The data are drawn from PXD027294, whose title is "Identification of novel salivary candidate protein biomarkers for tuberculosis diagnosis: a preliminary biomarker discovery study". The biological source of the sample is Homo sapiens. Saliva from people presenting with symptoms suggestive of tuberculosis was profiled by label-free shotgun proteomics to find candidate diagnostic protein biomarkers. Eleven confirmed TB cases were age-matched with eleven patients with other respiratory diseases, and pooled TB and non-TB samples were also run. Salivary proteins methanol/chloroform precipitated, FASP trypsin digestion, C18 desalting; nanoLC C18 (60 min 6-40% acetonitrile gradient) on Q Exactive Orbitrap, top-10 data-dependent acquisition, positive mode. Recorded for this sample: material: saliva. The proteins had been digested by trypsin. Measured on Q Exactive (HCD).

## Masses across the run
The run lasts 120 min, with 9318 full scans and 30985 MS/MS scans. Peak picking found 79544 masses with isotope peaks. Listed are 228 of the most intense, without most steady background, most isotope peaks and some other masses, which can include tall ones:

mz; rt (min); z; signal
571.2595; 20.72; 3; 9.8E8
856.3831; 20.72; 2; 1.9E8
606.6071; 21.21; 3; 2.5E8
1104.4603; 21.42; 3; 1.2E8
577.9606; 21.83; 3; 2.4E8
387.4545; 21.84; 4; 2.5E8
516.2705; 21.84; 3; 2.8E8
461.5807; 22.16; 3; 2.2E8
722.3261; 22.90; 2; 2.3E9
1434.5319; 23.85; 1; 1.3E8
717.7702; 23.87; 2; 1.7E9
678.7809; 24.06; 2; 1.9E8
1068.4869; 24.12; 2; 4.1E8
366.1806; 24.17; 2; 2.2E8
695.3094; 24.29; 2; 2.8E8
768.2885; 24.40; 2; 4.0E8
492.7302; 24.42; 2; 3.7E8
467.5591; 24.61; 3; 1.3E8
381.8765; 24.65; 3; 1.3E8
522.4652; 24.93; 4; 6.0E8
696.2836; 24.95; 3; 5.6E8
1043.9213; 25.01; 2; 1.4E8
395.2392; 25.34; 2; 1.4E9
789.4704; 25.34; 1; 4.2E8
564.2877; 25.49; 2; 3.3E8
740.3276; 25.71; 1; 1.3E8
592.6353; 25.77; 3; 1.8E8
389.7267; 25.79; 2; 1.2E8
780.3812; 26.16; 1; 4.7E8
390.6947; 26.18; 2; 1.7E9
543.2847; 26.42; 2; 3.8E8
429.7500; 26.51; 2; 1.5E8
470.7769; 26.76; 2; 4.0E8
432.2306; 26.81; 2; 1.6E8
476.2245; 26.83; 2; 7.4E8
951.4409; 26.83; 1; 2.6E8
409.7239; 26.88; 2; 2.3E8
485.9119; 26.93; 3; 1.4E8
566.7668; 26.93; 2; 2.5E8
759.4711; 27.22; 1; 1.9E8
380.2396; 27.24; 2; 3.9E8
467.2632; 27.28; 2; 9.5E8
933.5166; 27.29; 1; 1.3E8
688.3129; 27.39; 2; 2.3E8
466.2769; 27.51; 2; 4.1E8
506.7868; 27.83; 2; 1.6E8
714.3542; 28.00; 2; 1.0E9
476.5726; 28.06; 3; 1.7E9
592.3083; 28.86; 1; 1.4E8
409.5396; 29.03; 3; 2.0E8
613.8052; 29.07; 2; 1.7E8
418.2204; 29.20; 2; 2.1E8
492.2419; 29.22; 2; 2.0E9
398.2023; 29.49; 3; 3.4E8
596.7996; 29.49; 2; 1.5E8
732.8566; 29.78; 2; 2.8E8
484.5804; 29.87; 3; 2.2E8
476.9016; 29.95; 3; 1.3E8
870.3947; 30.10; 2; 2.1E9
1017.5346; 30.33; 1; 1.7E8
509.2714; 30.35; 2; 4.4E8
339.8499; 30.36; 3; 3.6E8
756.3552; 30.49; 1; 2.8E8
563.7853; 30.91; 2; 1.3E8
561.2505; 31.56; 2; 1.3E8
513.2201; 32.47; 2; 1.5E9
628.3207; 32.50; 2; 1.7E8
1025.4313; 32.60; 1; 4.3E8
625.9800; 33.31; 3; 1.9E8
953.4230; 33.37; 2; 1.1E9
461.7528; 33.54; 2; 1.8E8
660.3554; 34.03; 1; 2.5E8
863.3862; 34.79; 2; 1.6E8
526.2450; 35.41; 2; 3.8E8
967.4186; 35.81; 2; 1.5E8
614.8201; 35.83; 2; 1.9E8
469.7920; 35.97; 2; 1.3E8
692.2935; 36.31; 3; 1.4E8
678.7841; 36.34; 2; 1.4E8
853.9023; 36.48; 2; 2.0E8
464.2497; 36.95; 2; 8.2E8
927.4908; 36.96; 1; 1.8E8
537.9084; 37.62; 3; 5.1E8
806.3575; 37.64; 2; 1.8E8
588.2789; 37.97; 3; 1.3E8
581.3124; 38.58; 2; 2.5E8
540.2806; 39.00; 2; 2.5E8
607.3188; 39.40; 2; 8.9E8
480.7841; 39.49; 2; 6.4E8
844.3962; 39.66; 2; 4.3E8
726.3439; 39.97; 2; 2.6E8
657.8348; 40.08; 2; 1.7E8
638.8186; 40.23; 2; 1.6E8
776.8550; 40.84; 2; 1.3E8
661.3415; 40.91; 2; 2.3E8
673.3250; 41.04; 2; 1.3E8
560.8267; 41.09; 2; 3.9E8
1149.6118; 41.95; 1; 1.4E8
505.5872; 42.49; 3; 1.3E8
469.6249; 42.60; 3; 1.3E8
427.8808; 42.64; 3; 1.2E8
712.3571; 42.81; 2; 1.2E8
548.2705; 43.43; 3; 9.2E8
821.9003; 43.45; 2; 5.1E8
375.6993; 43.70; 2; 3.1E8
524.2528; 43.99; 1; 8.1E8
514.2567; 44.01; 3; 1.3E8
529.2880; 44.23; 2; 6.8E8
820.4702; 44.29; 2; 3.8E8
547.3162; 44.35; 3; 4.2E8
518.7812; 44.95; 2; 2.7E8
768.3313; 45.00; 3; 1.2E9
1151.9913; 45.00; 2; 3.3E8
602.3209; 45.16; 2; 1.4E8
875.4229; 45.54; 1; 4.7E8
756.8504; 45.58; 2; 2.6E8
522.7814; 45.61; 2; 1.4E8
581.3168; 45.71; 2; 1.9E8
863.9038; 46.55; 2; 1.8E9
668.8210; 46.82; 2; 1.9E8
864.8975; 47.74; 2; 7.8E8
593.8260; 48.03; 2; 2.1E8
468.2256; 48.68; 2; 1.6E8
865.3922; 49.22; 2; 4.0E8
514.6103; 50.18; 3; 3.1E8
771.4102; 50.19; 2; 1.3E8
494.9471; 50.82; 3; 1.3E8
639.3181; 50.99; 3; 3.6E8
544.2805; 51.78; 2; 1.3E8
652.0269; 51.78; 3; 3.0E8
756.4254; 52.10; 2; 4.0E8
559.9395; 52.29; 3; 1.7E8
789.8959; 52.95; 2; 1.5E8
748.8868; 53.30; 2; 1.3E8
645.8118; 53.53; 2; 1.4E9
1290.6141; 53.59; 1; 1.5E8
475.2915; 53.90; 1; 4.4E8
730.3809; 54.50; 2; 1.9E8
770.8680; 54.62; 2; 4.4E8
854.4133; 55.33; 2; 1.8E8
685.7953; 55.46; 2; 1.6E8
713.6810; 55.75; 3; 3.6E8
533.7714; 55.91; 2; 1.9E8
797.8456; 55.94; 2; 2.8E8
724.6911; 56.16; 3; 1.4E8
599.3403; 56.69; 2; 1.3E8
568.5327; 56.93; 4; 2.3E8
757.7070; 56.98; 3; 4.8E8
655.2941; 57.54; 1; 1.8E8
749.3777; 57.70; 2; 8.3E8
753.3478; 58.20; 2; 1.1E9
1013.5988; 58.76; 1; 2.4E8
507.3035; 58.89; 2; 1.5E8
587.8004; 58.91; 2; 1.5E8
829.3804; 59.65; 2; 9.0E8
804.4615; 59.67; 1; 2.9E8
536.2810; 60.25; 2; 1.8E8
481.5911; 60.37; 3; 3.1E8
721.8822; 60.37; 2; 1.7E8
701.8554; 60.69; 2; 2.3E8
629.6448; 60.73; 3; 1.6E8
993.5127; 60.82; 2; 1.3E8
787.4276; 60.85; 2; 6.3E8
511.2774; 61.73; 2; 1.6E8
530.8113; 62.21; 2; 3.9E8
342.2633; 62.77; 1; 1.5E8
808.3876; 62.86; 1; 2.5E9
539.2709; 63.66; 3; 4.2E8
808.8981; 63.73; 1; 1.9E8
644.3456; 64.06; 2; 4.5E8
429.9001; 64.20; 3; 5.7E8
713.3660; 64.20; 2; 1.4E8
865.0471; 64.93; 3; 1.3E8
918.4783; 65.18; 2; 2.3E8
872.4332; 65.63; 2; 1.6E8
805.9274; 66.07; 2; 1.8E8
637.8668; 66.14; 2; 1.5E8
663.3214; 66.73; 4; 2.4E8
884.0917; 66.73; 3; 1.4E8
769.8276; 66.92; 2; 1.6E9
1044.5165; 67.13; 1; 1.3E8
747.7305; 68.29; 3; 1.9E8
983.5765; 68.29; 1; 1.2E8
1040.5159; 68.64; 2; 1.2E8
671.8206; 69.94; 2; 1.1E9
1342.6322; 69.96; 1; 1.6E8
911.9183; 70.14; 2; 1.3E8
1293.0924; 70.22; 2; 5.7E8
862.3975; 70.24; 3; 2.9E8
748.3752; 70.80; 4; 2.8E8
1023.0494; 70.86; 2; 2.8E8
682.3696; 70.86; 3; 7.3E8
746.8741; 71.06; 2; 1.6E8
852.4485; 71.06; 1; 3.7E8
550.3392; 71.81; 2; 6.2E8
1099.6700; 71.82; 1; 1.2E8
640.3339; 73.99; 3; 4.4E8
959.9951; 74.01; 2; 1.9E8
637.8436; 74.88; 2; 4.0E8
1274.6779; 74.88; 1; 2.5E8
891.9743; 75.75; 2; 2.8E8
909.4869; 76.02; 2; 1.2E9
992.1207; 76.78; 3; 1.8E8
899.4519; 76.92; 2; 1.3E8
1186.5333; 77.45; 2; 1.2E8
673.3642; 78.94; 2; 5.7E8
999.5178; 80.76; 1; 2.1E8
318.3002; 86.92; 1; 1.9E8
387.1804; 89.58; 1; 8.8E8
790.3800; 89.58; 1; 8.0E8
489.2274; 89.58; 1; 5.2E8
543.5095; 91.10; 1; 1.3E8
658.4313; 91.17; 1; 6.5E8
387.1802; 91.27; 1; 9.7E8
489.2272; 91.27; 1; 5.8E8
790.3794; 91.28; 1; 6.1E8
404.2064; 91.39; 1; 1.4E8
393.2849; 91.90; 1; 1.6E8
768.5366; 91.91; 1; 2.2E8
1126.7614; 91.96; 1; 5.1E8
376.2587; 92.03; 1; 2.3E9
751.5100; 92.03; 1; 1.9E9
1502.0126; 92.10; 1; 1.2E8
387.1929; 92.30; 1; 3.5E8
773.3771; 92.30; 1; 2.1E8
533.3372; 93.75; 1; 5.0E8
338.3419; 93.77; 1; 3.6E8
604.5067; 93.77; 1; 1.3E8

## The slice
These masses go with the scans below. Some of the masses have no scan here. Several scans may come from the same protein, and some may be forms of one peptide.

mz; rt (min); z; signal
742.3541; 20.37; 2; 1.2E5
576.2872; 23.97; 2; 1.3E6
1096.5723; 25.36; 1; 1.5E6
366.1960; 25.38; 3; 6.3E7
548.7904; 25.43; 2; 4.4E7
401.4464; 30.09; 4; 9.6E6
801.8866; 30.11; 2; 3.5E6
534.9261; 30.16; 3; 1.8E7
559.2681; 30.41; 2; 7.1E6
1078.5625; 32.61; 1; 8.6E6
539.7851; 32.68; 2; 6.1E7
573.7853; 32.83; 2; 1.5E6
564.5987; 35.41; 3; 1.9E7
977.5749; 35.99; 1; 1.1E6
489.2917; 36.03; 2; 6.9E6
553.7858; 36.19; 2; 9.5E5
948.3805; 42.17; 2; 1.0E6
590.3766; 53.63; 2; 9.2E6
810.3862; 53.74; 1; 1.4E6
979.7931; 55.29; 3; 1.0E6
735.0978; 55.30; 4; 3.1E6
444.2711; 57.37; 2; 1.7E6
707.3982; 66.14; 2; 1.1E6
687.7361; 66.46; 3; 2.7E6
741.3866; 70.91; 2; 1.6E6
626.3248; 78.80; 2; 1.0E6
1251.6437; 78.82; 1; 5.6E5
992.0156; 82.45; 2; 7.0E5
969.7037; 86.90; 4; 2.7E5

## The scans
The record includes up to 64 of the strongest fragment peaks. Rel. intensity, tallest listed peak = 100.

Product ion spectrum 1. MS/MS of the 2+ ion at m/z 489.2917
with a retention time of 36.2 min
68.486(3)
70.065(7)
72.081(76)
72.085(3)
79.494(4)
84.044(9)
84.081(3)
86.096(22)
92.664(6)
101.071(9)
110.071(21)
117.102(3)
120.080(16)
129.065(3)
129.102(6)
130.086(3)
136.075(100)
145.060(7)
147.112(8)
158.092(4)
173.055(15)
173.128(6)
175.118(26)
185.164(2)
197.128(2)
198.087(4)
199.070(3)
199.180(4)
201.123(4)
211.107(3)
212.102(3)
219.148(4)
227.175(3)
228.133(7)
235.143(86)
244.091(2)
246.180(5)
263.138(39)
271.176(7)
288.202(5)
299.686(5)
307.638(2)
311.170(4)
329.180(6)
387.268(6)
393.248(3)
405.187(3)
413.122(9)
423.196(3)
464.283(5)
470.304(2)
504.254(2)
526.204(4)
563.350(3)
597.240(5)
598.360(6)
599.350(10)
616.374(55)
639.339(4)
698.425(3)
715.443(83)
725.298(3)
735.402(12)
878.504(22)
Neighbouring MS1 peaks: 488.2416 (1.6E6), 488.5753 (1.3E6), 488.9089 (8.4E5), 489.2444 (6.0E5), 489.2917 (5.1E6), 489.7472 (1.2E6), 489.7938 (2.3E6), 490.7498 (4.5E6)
Matched peaks: y1 +R = 175.118, y2 +L = 288.202, y3 +V = 387.268, y5 +QT = 616.374, y6 +V = 715.443, y7 +Y = 878.504, b2 +VY = 263.138, y1-17 = 158.092, y2-17 = 271.176, y4-18 = 470.304, y5-18 = 598.360, y5-17 = 599.350, y5-18(2+) = 299.686, a2 = 235.143, internal-TV-28 = 173.128, internal-TV = 201.123, internal-VQ = 228.133, internal-VQT-18 = 311.170, internal-VQT = 329.180, V immonium = 72.081, Q-17 immonium = 84.044, L/I immonium = 86.096, Q immonium = 101.071, Y immonium = 136.075
Peptide call: VYVQTVLR
Chance of being right: 99%

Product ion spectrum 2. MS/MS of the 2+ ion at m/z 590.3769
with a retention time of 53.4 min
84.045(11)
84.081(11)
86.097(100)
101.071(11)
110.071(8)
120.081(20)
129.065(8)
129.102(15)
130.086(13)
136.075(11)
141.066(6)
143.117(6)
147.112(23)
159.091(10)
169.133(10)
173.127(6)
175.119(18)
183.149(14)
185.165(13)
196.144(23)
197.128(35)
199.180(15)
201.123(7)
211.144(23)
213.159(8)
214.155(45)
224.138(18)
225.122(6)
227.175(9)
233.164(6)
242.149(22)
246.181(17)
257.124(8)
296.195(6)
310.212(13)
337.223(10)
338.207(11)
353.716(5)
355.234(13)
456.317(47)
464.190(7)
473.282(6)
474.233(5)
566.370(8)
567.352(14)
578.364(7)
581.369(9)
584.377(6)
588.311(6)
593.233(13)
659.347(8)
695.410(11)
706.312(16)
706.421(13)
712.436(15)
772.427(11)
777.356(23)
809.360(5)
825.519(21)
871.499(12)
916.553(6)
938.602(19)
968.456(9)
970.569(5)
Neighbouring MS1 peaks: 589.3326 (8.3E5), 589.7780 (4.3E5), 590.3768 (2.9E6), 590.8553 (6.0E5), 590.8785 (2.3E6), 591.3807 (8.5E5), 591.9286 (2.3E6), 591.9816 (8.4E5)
Matched peaks: y1 +K = 147.112, y2 +V = 246.181, y9 = 938.602, b2 +QL = 242.149, y1-18 = 129.102, y1-17 = 130.086, b2-18 = 224.138, b2-17 = 225.122, b9-18 = 916.553, a1 = 101.071, a2 = 214.155, parent-18(2+) = 581.369, Q-17 immonium = 84.045, K-17 immonium = 84.081, L/I immonium = 86.097
Peptide call: QLPQAIIIGVK
Chance of being right: 90%

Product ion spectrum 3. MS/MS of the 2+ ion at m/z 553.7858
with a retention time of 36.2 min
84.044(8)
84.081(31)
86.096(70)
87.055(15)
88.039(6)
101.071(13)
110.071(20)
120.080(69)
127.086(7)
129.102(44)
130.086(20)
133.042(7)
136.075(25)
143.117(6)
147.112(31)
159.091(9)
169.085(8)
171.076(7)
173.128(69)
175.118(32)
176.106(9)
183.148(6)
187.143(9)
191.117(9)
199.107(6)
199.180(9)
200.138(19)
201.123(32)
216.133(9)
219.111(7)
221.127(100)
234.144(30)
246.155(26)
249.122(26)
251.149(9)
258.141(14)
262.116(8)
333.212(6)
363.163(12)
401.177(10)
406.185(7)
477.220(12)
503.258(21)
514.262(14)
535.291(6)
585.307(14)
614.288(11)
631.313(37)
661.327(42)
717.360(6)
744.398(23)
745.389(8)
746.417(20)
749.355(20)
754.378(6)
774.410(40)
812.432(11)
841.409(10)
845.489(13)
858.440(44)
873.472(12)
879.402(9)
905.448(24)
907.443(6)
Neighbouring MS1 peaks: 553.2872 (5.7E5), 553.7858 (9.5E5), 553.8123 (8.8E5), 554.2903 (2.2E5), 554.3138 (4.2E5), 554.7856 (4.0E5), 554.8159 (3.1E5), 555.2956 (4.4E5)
Matched peaks: y1 +R = 175.118, y4 +S(+27.99)VN = 503.258, y5 +Q = 631.313, y6 +I = 744.398, y7 +N = 858.440, b2 +TF = 249.122, b3 +N = 363.163, y5-17 = 614.288, y7-17 = 841.409, a2 = 221.127, Q-17 immonium = 84.044, L/I immonium = 86.096, N immonium = 87.055, Q immonium = 101.071, F immonium = 120.080
Peptide call: TFNIQS(+27.99)VNR
Chance of being right: 85%

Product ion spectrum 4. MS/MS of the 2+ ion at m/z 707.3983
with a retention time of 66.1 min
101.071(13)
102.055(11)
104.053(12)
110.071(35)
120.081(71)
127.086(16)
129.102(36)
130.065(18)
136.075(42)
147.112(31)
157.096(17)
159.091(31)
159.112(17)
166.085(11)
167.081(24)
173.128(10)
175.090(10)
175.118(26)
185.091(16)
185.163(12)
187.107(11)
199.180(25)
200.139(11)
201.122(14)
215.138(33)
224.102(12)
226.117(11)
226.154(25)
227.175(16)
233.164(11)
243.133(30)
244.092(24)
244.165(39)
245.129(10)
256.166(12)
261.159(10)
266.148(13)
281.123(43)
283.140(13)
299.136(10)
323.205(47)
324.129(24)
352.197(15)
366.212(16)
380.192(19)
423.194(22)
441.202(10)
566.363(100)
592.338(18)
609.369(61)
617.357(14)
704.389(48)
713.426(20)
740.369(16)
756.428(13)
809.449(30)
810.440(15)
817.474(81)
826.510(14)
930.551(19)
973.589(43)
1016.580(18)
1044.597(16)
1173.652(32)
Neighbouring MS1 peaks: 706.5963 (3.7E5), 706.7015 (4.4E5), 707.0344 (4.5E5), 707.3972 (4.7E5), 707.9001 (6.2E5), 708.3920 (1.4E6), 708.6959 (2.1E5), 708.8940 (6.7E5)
Matched peaks: none made
Peptide call: no reliable match

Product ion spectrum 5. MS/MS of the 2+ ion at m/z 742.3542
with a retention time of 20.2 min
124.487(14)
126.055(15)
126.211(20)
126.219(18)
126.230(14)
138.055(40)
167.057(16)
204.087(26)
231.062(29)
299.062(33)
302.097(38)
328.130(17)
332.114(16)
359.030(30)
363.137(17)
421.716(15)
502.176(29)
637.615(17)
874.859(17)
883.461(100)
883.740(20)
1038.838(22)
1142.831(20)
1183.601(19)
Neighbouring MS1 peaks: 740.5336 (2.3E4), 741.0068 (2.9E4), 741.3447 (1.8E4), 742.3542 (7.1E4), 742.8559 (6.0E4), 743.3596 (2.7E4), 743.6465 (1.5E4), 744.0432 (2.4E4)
Matched peaks: y7 = 883.461, b2 +DD = 231.062, b3 +A = 302.097, b5 +AE = 502.176
Peptide call: DDAAEVPQREPEK
Chance of being right: 75%

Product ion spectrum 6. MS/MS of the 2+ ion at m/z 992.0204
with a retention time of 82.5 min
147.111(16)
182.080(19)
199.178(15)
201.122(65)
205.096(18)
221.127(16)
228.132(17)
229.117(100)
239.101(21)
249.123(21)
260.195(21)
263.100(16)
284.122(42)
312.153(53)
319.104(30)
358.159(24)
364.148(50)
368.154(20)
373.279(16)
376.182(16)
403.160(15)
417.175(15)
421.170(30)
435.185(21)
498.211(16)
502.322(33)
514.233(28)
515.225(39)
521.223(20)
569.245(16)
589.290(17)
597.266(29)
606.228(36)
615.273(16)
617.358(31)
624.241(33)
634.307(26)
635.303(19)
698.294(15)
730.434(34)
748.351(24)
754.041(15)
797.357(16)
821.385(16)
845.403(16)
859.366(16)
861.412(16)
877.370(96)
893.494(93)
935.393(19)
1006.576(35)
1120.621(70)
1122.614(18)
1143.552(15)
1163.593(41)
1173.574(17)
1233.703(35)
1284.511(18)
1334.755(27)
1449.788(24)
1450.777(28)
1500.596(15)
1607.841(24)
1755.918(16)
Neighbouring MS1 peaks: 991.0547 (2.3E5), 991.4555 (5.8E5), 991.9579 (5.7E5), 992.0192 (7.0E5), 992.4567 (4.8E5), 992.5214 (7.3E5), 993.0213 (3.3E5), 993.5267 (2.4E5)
Matched peaks: y1 +K = 147.111, y2 +I = 260.195, y3 +L = 373.279, y4 +E = 502.322, y5 +D = 617.358, y6 +L = 730.434, y7 +Y = 893.494, y8 +I = 1006.576, y9 +N = 1120.621, y10 +L = 1233.703, y11 +T = 1334.755, y12 +D = 1449.788, y14 +GT = 1607.841, b2 +VE = 229.117, b3 +F = 376.182, b8-18 = 845.403, a2 = 201.122, internal-LDE = 358.159, internal-FGTD = 421.170, internal-EFGT = 435.185, internal-YLDE = 521.223
Peptide call: VEFGTDTLNIYLDELIK
Chance of being right: 99%

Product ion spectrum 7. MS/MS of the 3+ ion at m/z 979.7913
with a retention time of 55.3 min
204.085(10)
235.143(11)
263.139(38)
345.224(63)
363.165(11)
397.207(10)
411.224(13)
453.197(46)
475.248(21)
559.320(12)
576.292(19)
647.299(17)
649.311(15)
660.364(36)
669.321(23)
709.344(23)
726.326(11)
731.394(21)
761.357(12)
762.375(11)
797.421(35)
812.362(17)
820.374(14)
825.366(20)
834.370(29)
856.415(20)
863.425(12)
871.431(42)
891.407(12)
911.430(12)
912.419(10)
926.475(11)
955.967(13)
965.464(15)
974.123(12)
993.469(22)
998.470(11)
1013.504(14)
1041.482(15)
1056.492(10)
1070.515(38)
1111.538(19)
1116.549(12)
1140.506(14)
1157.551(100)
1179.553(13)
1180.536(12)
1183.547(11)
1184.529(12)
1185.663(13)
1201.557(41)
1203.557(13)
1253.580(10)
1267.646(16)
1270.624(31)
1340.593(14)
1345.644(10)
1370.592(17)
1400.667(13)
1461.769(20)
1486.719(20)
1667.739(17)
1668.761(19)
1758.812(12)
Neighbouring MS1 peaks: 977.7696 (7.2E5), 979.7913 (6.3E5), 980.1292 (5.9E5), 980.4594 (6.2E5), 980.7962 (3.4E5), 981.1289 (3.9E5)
Matched peaks: y3 +GIR = 345.224, y5 +VD = 559.320, y6 +T = 660.364, y7 +H = 797.421, y8 +E = 926.475, y9 +S = 1013.504, y10 +G = 1070.515, y11 +S = 1157.551, y12 +I = 1270.624, y14 +SE = 1486.719, y18 = 1758.812, y20(2+) +HW = 1041.482, y22(2+) +HF = 1183.547, b6 = 709.344, b7 +F = 856.415, b8 +H = 993.469, b9 +W = 1179.553, b11(2+) +GG = 647.299, b13(2+) +AS = 726.326, b15 +SE = 1667.739, b15(2+) = 834.370, y11-17 = 1140.506, b15-18(2+) = 825.366, parent-17(3+) = 974.123
Peptide call: IAQQMHFHWGGASSEISGSEHTVDGIR
Chance of being right: 99%

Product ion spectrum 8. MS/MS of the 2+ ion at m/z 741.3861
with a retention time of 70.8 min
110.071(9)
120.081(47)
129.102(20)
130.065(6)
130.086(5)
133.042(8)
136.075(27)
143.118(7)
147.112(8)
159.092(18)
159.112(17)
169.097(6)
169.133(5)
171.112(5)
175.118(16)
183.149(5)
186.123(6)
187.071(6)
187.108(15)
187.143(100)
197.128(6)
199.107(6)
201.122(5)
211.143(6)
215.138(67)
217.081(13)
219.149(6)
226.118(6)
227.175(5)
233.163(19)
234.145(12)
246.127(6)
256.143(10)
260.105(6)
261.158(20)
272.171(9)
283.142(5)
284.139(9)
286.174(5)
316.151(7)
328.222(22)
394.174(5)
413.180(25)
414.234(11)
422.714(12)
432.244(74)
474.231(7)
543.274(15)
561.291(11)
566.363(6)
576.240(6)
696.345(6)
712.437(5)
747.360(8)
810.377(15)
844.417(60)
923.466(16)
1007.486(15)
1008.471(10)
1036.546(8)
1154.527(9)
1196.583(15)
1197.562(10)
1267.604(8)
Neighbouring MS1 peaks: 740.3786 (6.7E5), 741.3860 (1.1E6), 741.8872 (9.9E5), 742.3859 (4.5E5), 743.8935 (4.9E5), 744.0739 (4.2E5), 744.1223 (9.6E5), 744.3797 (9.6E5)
Matched peaks: y1 +K = 147.112, y2 +S = 234.145, y4 +PT = 432.244, y5 +E = 561.291, y6 +W = 747.360, y7 +P = 844.417, y7(2+) = 422.714, y8 +Y = 1007.486, b2 +TI = 215.138, b3 +L = 328.222, y1-18 = 129.102, y1-17 = 130.086, y4-18 = 414.234, y5-18 = 543.274, b2-18 = 197.128, a2 = 187.143, internal-PT-28 = 171.112, internal-PT = 199.107, internal-IL = 227.175, internal-LF-28 = 233.163, internal-PW-28 = 256.143, internal-LF = 261.158, internal-PW = 284.139, internal-PWE = 413.180, internal-YPWE = 576.240, F immonium = 120.081, Y immonium = 136.075, W immonium = 159.092
Peptide call: TILFYPWEPTSK
Chance of being right: 99%

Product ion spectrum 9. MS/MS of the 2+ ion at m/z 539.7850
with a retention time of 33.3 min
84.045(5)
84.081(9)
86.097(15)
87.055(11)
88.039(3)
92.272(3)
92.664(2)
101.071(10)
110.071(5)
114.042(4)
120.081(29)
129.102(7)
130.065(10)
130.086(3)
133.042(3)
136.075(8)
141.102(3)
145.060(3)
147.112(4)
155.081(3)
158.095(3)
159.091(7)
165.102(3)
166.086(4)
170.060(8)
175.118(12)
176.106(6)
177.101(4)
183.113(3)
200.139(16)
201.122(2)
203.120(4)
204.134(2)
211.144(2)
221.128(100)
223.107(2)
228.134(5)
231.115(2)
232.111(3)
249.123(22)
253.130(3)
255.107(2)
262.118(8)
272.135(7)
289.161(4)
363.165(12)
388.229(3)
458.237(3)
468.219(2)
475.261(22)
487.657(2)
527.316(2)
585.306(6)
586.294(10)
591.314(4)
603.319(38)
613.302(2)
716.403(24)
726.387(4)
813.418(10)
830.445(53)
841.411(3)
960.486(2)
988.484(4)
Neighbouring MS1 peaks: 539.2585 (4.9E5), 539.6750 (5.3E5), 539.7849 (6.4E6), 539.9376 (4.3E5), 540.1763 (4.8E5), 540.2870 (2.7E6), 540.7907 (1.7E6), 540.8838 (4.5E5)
Compared with scan 3, the neutral mass is about 28.00 Da lighter. The peaks in common include that scan's b2, b3 and y1. Shifted by that mass: scan 3's y4 to 475.261, y5 to 603.319, y6 to 716.403, y7 to 830.445.
Matched peaks: y1 +R = 175.118, y2 +N = 289.161, y3 +V = 388.229, y4 +S = 475.261, y5 +Q = 603.319, y6 +I = 716.403, y7 +N = 830.445, b2 +TF = 249.123, b3 +N = 363.165, y1-17 = 158.095, y2-17 = 272.135, y5-18 = 585.306, y7-17 = 813.418, y8-17 = 960.486, b2-18 = 231.115, b4-18 = 458.237, b5-18 = 586.294, a2 = 221.128, internal-NI-28 = 200.139, internal-NI = 228.134, internal-FN = 262.118, Q-17 immonium = 84.045, L/I immonium = 86.097, N immonium = 87.055, Q immonium = 101.071, F immonium = 120.081
Peptide call: TFNIQSVNR
Chance of being right: 99%

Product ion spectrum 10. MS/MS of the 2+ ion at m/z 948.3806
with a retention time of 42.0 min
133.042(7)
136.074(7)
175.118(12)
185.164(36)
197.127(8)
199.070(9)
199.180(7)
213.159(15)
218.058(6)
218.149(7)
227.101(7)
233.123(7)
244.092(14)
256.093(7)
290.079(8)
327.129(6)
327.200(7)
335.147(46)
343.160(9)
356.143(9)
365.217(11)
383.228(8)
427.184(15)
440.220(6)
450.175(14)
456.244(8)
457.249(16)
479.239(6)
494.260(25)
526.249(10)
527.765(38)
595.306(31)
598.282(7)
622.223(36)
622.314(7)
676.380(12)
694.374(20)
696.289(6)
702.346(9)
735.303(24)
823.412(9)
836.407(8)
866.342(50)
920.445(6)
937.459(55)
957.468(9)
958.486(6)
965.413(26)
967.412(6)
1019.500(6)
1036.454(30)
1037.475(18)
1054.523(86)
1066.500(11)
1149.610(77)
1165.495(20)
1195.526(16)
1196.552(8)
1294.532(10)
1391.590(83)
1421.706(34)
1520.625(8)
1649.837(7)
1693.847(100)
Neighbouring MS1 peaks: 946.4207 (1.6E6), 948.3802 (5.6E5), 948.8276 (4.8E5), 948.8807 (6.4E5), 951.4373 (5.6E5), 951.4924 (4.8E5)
Matched peaks: y1 +R = 175.118, y2 +C(+57.02) = 335.147, y3 +D = 450.175, y5 +GD = 622.223, y6 +I = 735.303, y7 +M = 866.342, y8 +V = 965.413, y9 +A = 1036.454, y10 +E = 1165.495, y11 +E = 1294.532, y12 +P = 1391.590, y12(2+) = 696.289, y13 +E = 1520.625, internal-EPE = 356.143, internal-PEEAV = 526.249, C(cam) immonium = 133.042
Peptide call: GTGC(+57.02)EPEEAVMIGDDC(+57.02)R
Chance of being right: 99%

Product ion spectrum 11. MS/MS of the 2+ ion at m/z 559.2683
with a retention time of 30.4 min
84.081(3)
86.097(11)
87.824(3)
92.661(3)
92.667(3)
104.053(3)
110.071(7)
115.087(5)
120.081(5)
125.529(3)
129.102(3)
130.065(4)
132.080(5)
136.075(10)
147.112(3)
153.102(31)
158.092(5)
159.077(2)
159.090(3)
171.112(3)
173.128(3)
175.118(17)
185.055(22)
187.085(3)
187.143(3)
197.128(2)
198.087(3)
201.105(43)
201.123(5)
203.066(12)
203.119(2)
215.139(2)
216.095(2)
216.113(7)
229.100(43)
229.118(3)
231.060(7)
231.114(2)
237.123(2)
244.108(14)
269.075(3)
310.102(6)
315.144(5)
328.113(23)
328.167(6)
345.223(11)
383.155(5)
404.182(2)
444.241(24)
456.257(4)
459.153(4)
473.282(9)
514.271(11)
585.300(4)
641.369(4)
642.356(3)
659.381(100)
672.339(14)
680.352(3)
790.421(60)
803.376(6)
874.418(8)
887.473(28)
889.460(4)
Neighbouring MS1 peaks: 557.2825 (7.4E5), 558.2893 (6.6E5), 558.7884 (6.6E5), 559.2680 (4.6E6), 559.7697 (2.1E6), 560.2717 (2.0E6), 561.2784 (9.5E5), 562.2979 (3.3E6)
Matched peaks: y1 +R = 175.118, y3 +GL = 345.223, y4 +Q = 473.282, y6 +VS = 659.381, y7 +M = 790.421, y8 +P = 887.473, y8(2+) = 444.241, b2 +DD = 231.060, b3 +P = 328.113, b4 +M = 459.153, y1-17 = 158.092, y4-17 = 456.257, y6-18 = 641.369, y6-17 = 642.356, b3-18 = 310.102, a2 = 203.066, internal-GL = 171.112, internal-PM-28 = 201.105, internal-MV-28 = 203.119, internal-PM = 229.100, internal-MV = 231.114, internal-PMV = 328.167, L/I immonium = 86.097, M immonium = 104.053
Peptide call: DDPMVSQGLR
Chance of being right: 99%

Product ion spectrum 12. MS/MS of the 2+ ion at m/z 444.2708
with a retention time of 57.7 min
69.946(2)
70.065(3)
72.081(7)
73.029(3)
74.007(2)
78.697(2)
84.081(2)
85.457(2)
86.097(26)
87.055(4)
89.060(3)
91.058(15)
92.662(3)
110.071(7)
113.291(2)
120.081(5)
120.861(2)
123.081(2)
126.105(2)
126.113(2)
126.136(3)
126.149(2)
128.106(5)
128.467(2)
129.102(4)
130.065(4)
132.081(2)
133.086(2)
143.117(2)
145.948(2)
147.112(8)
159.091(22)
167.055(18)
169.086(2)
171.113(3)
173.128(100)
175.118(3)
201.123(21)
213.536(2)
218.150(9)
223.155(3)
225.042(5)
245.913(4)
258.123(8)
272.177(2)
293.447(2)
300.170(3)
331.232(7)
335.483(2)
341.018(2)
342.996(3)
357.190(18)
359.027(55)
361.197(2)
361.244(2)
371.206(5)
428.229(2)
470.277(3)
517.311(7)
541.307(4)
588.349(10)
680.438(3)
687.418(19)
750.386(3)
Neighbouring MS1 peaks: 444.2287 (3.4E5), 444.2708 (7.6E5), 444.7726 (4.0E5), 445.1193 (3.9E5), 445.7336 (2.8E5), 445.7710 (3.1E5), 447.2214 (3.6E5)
Matched peaks: y1 +K = 147.112, y2 +A = 218.150, y3 +L = 331.232, y4 +W = 517.311, y5 +A = 588.349, y6 +V = 687.418, b2 +SI = 201.123, y1-18 = 129.102, a2 = 173.128, internal-VA-28 = 143.117, internal-VA = 171.113, internal-AW = 258.123, internal-WL-28 = 272.177, internal-WL = 300.170, internal-VAW = 357.190, internal-AWL = 371.206, internal-IVAW = 470.277, V immonium = 72.081, K-17 immonium = 84.081, L/I immonium = 86.097, W immonium = 159.091
Peptide call: SIVAWLAK
Chance of being right: 99%

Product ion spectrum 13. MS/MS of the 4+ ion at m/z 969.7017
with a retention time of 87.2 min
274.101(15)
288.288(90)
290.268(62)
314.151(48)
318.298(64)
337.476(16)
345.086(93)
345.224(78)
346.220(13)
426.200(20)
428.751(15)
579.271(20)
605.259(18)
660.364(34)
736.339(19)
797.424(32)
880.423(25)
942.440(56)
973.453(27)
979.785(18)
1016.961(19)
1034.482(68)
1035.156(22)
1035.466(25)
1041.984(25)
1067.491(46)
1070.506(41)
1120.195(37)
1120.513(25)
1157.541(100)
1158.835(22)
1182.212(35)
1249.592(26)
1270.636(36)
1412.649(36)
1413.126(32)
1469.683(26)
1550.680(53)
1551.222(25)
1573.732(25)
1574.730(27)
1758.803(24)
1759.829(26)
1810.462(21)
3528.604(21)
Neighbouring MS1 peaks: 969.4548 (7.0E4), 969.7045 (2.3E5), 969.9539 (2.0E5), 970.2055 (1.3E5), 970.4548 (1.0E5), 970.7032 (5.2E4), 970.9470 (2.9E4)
Matched peaks: y3 +GIR = 345.224, y6 +TVD = 660.364, y7 +H = 797.424, y10 +GSE = 1070.506, y11 +S = 1157.541, y11(2+) = 579.271, y12 +I = 1270.636, y15 +SSE = 1573.732, y18 +GGA = 1758.803, y26(2+) = 1412.649, y27(3+) +I = 979.785, y28(2+) +Y = 1550.680, y14-17 = 1469.683, b3-18 = 314.151, internal-DGT = 274.101, y15 iso1 = 1574.730
Peptide call: MTVADGTVYIAQQMHFHWGGASSEISGSEHTVDGIR picked at isotope +1
Chance of being right: 65%
Not ruled out: MTVADGTVYIAQ(+0.98)QMHFHWGGASSEISGSEHTVDGIR - 5%; MTVADGTVYIAQQ(+0.98)MHFHWGGASSEISGSEHTVDGIR - 5%

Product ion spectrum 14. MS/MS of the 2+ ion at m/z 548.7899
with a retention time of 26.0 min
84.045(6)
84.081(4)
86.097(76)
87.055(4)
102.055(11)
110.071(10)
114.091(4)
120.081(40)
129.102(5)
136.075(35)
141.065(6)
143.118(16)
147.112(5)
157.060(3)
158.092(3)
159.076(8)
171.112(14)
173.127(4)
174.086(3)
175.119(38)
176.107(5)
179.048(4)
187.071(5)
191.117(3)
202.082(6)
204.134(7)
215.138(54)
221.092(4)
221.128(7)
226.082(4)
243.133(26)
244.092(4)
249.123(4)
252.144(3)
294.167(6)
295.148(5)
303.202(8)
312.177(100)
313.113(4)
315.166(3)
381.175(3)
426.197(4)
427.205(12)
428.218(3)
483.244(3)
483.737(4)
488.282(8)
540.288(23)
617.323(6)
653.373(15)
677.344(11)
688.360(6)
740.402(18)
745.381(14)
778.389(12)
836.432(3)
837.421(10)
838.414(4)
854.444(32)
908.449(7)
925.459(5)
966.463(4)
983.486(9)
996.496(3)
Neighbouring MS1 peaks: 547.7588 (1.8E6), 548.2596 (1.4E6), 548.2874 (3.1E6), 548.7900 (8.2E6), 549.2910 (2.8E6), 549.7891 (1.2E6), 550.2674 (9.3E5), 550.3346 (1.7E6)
Matched peaks: y1 +R = 175.119, y2 +H = 312.177, y3 +D = 427.205, y4 +L = 540.288, y5 +L = 653.373, y6 +S = 740.402, y7 +N = 854.444, y8 +E = 983.486, b2 +LE = 243.133, y1-17 = 158.092, y2-18 = 294.167, y2-17 = 295.148, y7-18 = 836.432, y7-17 = 837.421, y8-17 = 966.463, y8-18(2+) = 483.244, y8-17(2+) = 483.737, b4-18 = 426.197, a2 = 215.138, internal-NS-28 = 174.086, internal-NS = 202.082, internal-EN-18 = 226.082, internal-EN = 244.092, internal-NSL = 315.166, E-18 immonium = 84.045, L/I immonium = 86.097, N immonium = 87.055, E immonium = 102.055, H immonium = 110.071
Peptide call: LENSLLDHR
Chance of being right: 99%

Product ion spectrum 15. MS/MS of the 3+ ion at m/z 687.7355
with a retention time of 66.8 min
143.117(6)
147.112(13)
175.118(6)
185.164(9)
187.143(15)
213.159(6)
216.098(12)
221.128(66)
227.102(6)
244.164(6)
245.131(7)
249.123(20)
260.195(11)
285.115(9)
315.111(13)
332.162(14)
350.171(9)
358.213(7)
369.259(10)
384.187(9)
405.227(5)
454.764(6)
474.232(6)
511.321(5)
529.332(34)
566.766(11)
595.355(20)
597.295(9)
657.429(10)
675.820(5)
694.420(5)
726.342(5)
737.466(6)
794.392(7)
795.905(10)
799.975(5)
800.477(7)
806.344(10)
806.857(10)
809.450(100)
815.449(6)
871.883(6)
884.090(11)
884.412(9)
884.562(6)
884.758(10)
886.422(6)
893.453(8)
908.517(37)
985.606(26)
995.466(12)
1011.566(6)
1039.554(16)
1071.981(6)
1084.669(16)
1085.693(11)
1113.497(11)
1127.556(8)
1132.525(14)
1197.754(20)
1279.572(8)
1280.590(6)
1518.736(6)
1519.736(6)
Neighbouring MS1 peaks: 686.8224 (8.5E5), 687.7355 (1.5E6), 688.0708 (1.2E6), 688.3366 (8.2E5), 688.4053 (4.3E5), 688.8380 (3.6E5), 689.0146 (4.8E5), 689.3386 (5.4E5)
Matched peaks: y1 +K = 147.112, y2 +I = 260.195, y5 +PAT = 529.332, y6 +K = 657.429, y8 +NL = 884.562, y9 +T = 985.606, y10 +V = 1084.669, y11 +L = 1197.754, y15(2+) = 799.975, b2 +TF = 249.123, b3 +T = 350.171, y5-18 = 511.321, b3-18 = 332.162, a2 = 221.128, y15(2+) iso1 = 800.477
Peptide call: TFTISQSVLVTNLKPATIK
Chance of being right: 99%

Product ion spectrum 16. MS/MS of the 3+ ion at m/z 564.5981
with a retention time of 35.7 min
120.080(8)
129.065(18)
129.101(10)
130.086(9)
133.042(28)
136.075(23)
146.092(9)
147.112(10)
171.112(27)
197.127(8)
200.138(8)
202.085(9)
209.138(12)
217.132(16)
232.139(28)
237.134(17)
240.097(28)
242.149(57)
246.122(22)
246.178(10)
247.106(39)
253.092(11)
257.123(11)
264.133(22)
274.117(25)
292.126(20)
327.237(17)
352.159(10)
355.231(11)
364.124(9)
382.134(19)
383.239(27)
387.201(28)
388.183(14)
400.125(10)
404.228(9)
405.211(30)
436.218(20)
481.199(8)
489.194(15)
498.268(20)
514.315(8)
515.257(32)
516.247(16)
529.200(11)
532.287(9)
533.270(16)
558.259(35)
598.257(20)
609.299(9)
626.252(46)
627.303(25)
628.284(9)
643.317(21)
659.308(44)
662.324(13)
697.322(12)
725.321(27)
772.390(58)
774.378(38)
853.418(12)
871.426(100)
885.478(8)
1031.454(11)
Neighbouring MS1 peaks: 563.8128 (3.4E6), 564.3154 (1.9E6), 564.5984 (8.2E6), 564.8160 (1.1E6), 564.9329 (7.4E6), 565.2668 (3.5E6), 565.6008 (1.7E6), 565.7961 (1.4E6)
Matched peaks: none made
Peptide call: unknown

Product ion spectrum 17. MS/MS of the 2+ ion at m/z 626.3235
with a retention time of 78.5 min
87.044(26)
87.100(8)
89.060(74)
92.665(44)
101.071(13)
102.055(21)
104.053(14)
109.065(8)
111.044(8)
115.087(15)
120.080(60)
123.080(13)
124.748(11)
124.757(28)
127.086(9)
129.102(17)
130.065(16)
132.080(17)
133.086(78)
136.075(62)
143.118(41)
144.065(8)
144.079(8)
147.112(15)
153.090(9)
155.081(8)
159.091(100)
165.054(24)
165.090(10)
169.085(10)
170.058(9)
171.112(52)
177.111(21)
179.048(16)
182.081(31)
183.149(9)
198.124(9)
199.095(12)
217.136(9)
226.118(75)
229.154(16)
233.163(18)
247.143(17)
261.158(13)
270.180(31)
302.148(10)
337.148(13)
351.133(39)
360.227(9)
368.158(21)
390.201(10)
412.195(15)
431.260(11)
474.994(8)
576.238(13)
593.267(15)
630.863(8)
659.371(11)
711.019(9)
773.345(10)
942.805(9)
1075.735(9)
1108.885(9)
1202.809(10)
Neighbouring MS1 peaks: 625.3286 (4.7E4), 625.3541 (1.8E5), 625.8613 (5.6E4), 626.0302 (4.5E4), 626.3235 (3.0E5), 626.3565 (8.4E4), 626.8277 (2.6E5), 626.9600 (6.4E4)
Matched peaks: y1 +Y = 182.081, y2 +W = 368.158, y4 +PQ = 593.267, b2 +AV = 171.112, b3 +V = 270.180, b6 +FLE = 659.371, y4-17 = 576.238, a2 = 143.118, internal-VFL = 360.227, internal-FLE = 390.201, internal-PQW = 412.195, Q immonium = 101.071, E immonium = 102.055, F immonium = 120.080, Y immonium = 136.075, W immonium = 159.091
Peptide call: AVVFLEPQWY
Chance of being right: 99%

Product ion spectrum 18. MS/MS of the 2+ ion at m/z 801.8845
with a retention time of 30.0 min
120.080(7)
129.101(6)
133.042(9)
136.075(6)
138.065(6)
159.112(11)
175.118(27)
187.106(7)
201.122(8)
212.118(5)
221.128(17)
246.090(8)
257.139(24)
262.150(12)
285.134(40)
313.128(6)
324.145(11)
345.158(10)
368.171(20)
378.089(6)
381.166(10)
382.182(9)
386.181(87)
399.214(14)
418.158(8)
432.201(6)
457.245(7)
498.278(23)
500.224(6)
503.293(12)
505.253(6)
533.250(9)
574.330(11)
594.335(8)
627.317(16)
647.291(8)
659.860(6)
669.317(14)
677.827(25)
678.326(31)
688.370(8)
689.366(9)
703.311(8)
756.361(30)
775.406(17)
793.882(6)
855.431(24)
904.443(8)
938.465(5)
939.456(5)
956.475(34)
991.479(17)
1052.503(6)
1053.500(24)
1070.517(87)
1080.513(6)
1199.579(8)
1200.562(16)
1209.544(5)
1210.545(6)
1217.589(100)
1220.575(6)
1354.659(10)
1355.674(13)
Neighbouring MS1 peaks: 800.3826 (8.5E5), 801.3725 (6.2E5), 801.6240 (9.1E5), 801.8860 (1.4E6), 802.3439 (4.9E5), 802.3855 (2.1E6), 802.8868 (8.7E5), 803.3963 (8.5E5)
Matched peaks: y1 +R = 175.118, y2 +S = 262.150, y4 +VH = 498.278, y5 +E = 627.317, y6 +E = 756.361, y7 +V = 855.431, y8 +T = 956.475, y9 +N = 1070.517, y10 +F = 1217.589, y11 +H = 1354.659, y11(2+) = 677.827, b3 +TFH = 386.181, b4 +F = 533.250, b5 +N = 647.291, y3-17 = 382.182, y8-18 = 938.465, y8-17 = 939.456, y9-18 = 1052.503, y9-17 = 1053.500, y10-18 = 1199.579, y10-17 = 1200.562, y11-17(2+) = 669.317, b3-18 = 368.171, a2 = 221.128, a4 = 505.253, internal-TV = 201.122, internal-FH-28 = 257.139, internal-FH = 285.134, internal-FHF = 432.201, internal-HFNT = 500.224, F immonium = 120.080, y11(2+) iso1 = 678.326, y11 iso1 = 1355.674
Peptide call: TFHFNTVEEVHSR
Chance of being right: 99%

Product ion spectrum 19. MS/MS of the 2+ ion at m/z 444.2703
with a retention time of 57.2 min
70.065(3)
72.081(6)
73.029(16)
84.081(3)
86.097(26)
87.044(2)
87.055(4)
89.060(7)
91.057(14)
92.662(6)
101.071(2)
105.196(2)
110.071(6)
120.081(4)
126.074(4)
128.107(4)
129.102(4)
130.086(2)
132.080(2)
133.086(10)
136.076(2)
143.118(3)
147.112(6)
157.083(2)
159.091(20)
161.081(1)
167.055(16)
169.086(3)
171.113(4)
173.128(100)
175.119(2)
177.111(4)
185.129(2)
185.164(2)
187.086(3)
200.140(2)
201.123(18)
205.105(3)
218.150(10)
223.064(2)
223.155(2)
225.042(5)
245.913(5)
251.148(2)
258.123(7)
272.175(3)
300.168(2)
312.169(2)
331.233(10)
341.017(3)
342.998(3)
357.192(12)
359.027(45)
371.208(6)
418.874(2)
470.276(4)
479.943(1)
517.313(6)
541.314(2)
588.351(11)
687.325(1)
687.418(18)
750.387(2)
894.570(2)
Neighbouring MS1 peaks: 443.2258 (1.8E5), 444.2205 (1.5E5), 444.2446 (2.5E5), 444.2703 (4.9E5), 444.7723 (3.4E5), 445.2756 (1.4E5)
The same precursor as scan 12. Shared peaks include that scan's b2, y1, y2, y3, y4, y5 and y6.
Matched peaks: y1 +K = 147.112, y2 +A = 218.150, y3 +L = 331.233, y4 +W = 517.313, y5 +A = 588.351, y6 +V = 687.418, b2 +SI = 201.123, y1-18 = 129.102, y1-17 = 130.086, y2-18 = 200.140, a2 = 173.128, internal-VA-28 = 143.118, internal-VA = 171.113, internal-LA = 185.129, internal-AW = 258.123, internal-WL-28 = 272.175, internal-WL = 300.168, internal-VAW = 357.192, internal-AWL = 371.208, internal-IVAW = 470.276, V immonium = 72.081, K-17 immonium = 84.081, L/I immonium = 86.097, W immonium = 159.091
Peptide call: SIVAWLAK
Chance of being right: 99%

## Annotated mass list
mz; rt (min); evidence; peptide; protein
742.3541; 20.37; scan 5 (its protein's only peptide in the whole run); DDAAEVPQREPEK (uncertain); OS9, if the peptide is right (rests on one peptide)
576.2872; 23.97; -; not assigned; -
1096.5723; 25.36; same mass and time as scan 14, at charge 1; LENSLLDHR; CA6
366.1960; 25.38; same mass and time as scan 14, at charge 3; LENSLLDHR; CA6
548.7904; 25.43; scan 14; LENSLLDHR; CA6
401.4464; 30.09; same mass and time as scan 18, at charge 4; TFHFNTVEEVHSR; SERPINB1
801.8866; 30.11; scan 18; TFHFNTVEEVHSR; SERPINB1
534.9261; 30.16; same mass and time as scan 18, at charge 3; TFHFNTVEEVHSR; SERPINB1
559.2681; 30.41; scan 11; DDPMVSQGLR; A2ML1
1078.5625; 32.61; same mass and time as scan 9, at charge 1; TFNIQSVNR; A2ML1
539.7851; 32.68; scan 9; TFNIQSVNR; A2ML1
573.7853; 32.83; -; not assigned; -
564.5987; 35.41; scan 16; not assigned; -
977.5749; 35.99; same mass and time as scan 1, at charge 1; VYVQTVLR; A2ML1
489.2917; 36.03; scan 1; VYVQTVLR; A2ML1
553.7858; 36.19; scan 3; TFNIQS(+27.99)VNR; A2ML1
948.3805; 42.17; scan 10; GTGC(+57.02)EPEEAVMIGDDC(+57.02)R; HDHD2
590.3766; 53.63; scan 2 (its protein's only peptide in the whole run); QLPQAIIIGVK; HS3ST3A1 (or a close relative) (rests on one peptide)
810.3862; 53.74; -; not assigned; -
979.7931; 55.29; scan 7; IAQQMHFHWGGASSEISGSEHTVDGIR; CA6
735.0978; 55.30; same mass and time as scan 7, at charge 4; IAQQMHFHWGGASSEISGSEHTVDGIR; CA6
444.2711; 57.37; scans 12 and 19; SIVAWLAK; A2ML1
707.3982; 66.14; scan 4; not assigned; -
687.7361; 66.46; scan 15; TFTISQSVLVTNLKPATIK; A2ML1
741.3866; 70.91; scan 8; TILFYPWEPTSK; MANBA
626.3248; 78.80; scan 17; AVVFLEPQWY; FCGR3B (or a close relative)
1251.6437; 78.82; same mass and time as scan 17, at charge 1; AVVFLEPQWY; FCGR3B (or a close relative)
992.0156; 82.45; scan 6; VEFGTDTLNIYLDELIK; A2ML1
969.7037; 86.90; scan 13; MTVADGTVYIAQQMHFHWGGASSEISGSEHTVDGIR picked at isotope +1 (uncertain); CA6, if the peptide is right

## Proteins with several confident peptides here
- Scans 1, 3, 6, 9, 11, 12, 15 and 19: 6 peptides of Alpha-2-macroglobulin-like protein 1 (A2ML1, A8K2U0). These scans cover residues 1113-1122, 1220-1227, 1275-1283, 1308-1315, 1394-1410 and 1416-1434 of its 1454 residues.
- Scans 7 and 14: 2 peptides of Carbonic anhydrase 6 (CA6, P23280). These scans cover residues 106-132 and 247-255 of its 308 residues. Scan 13 may belong here too.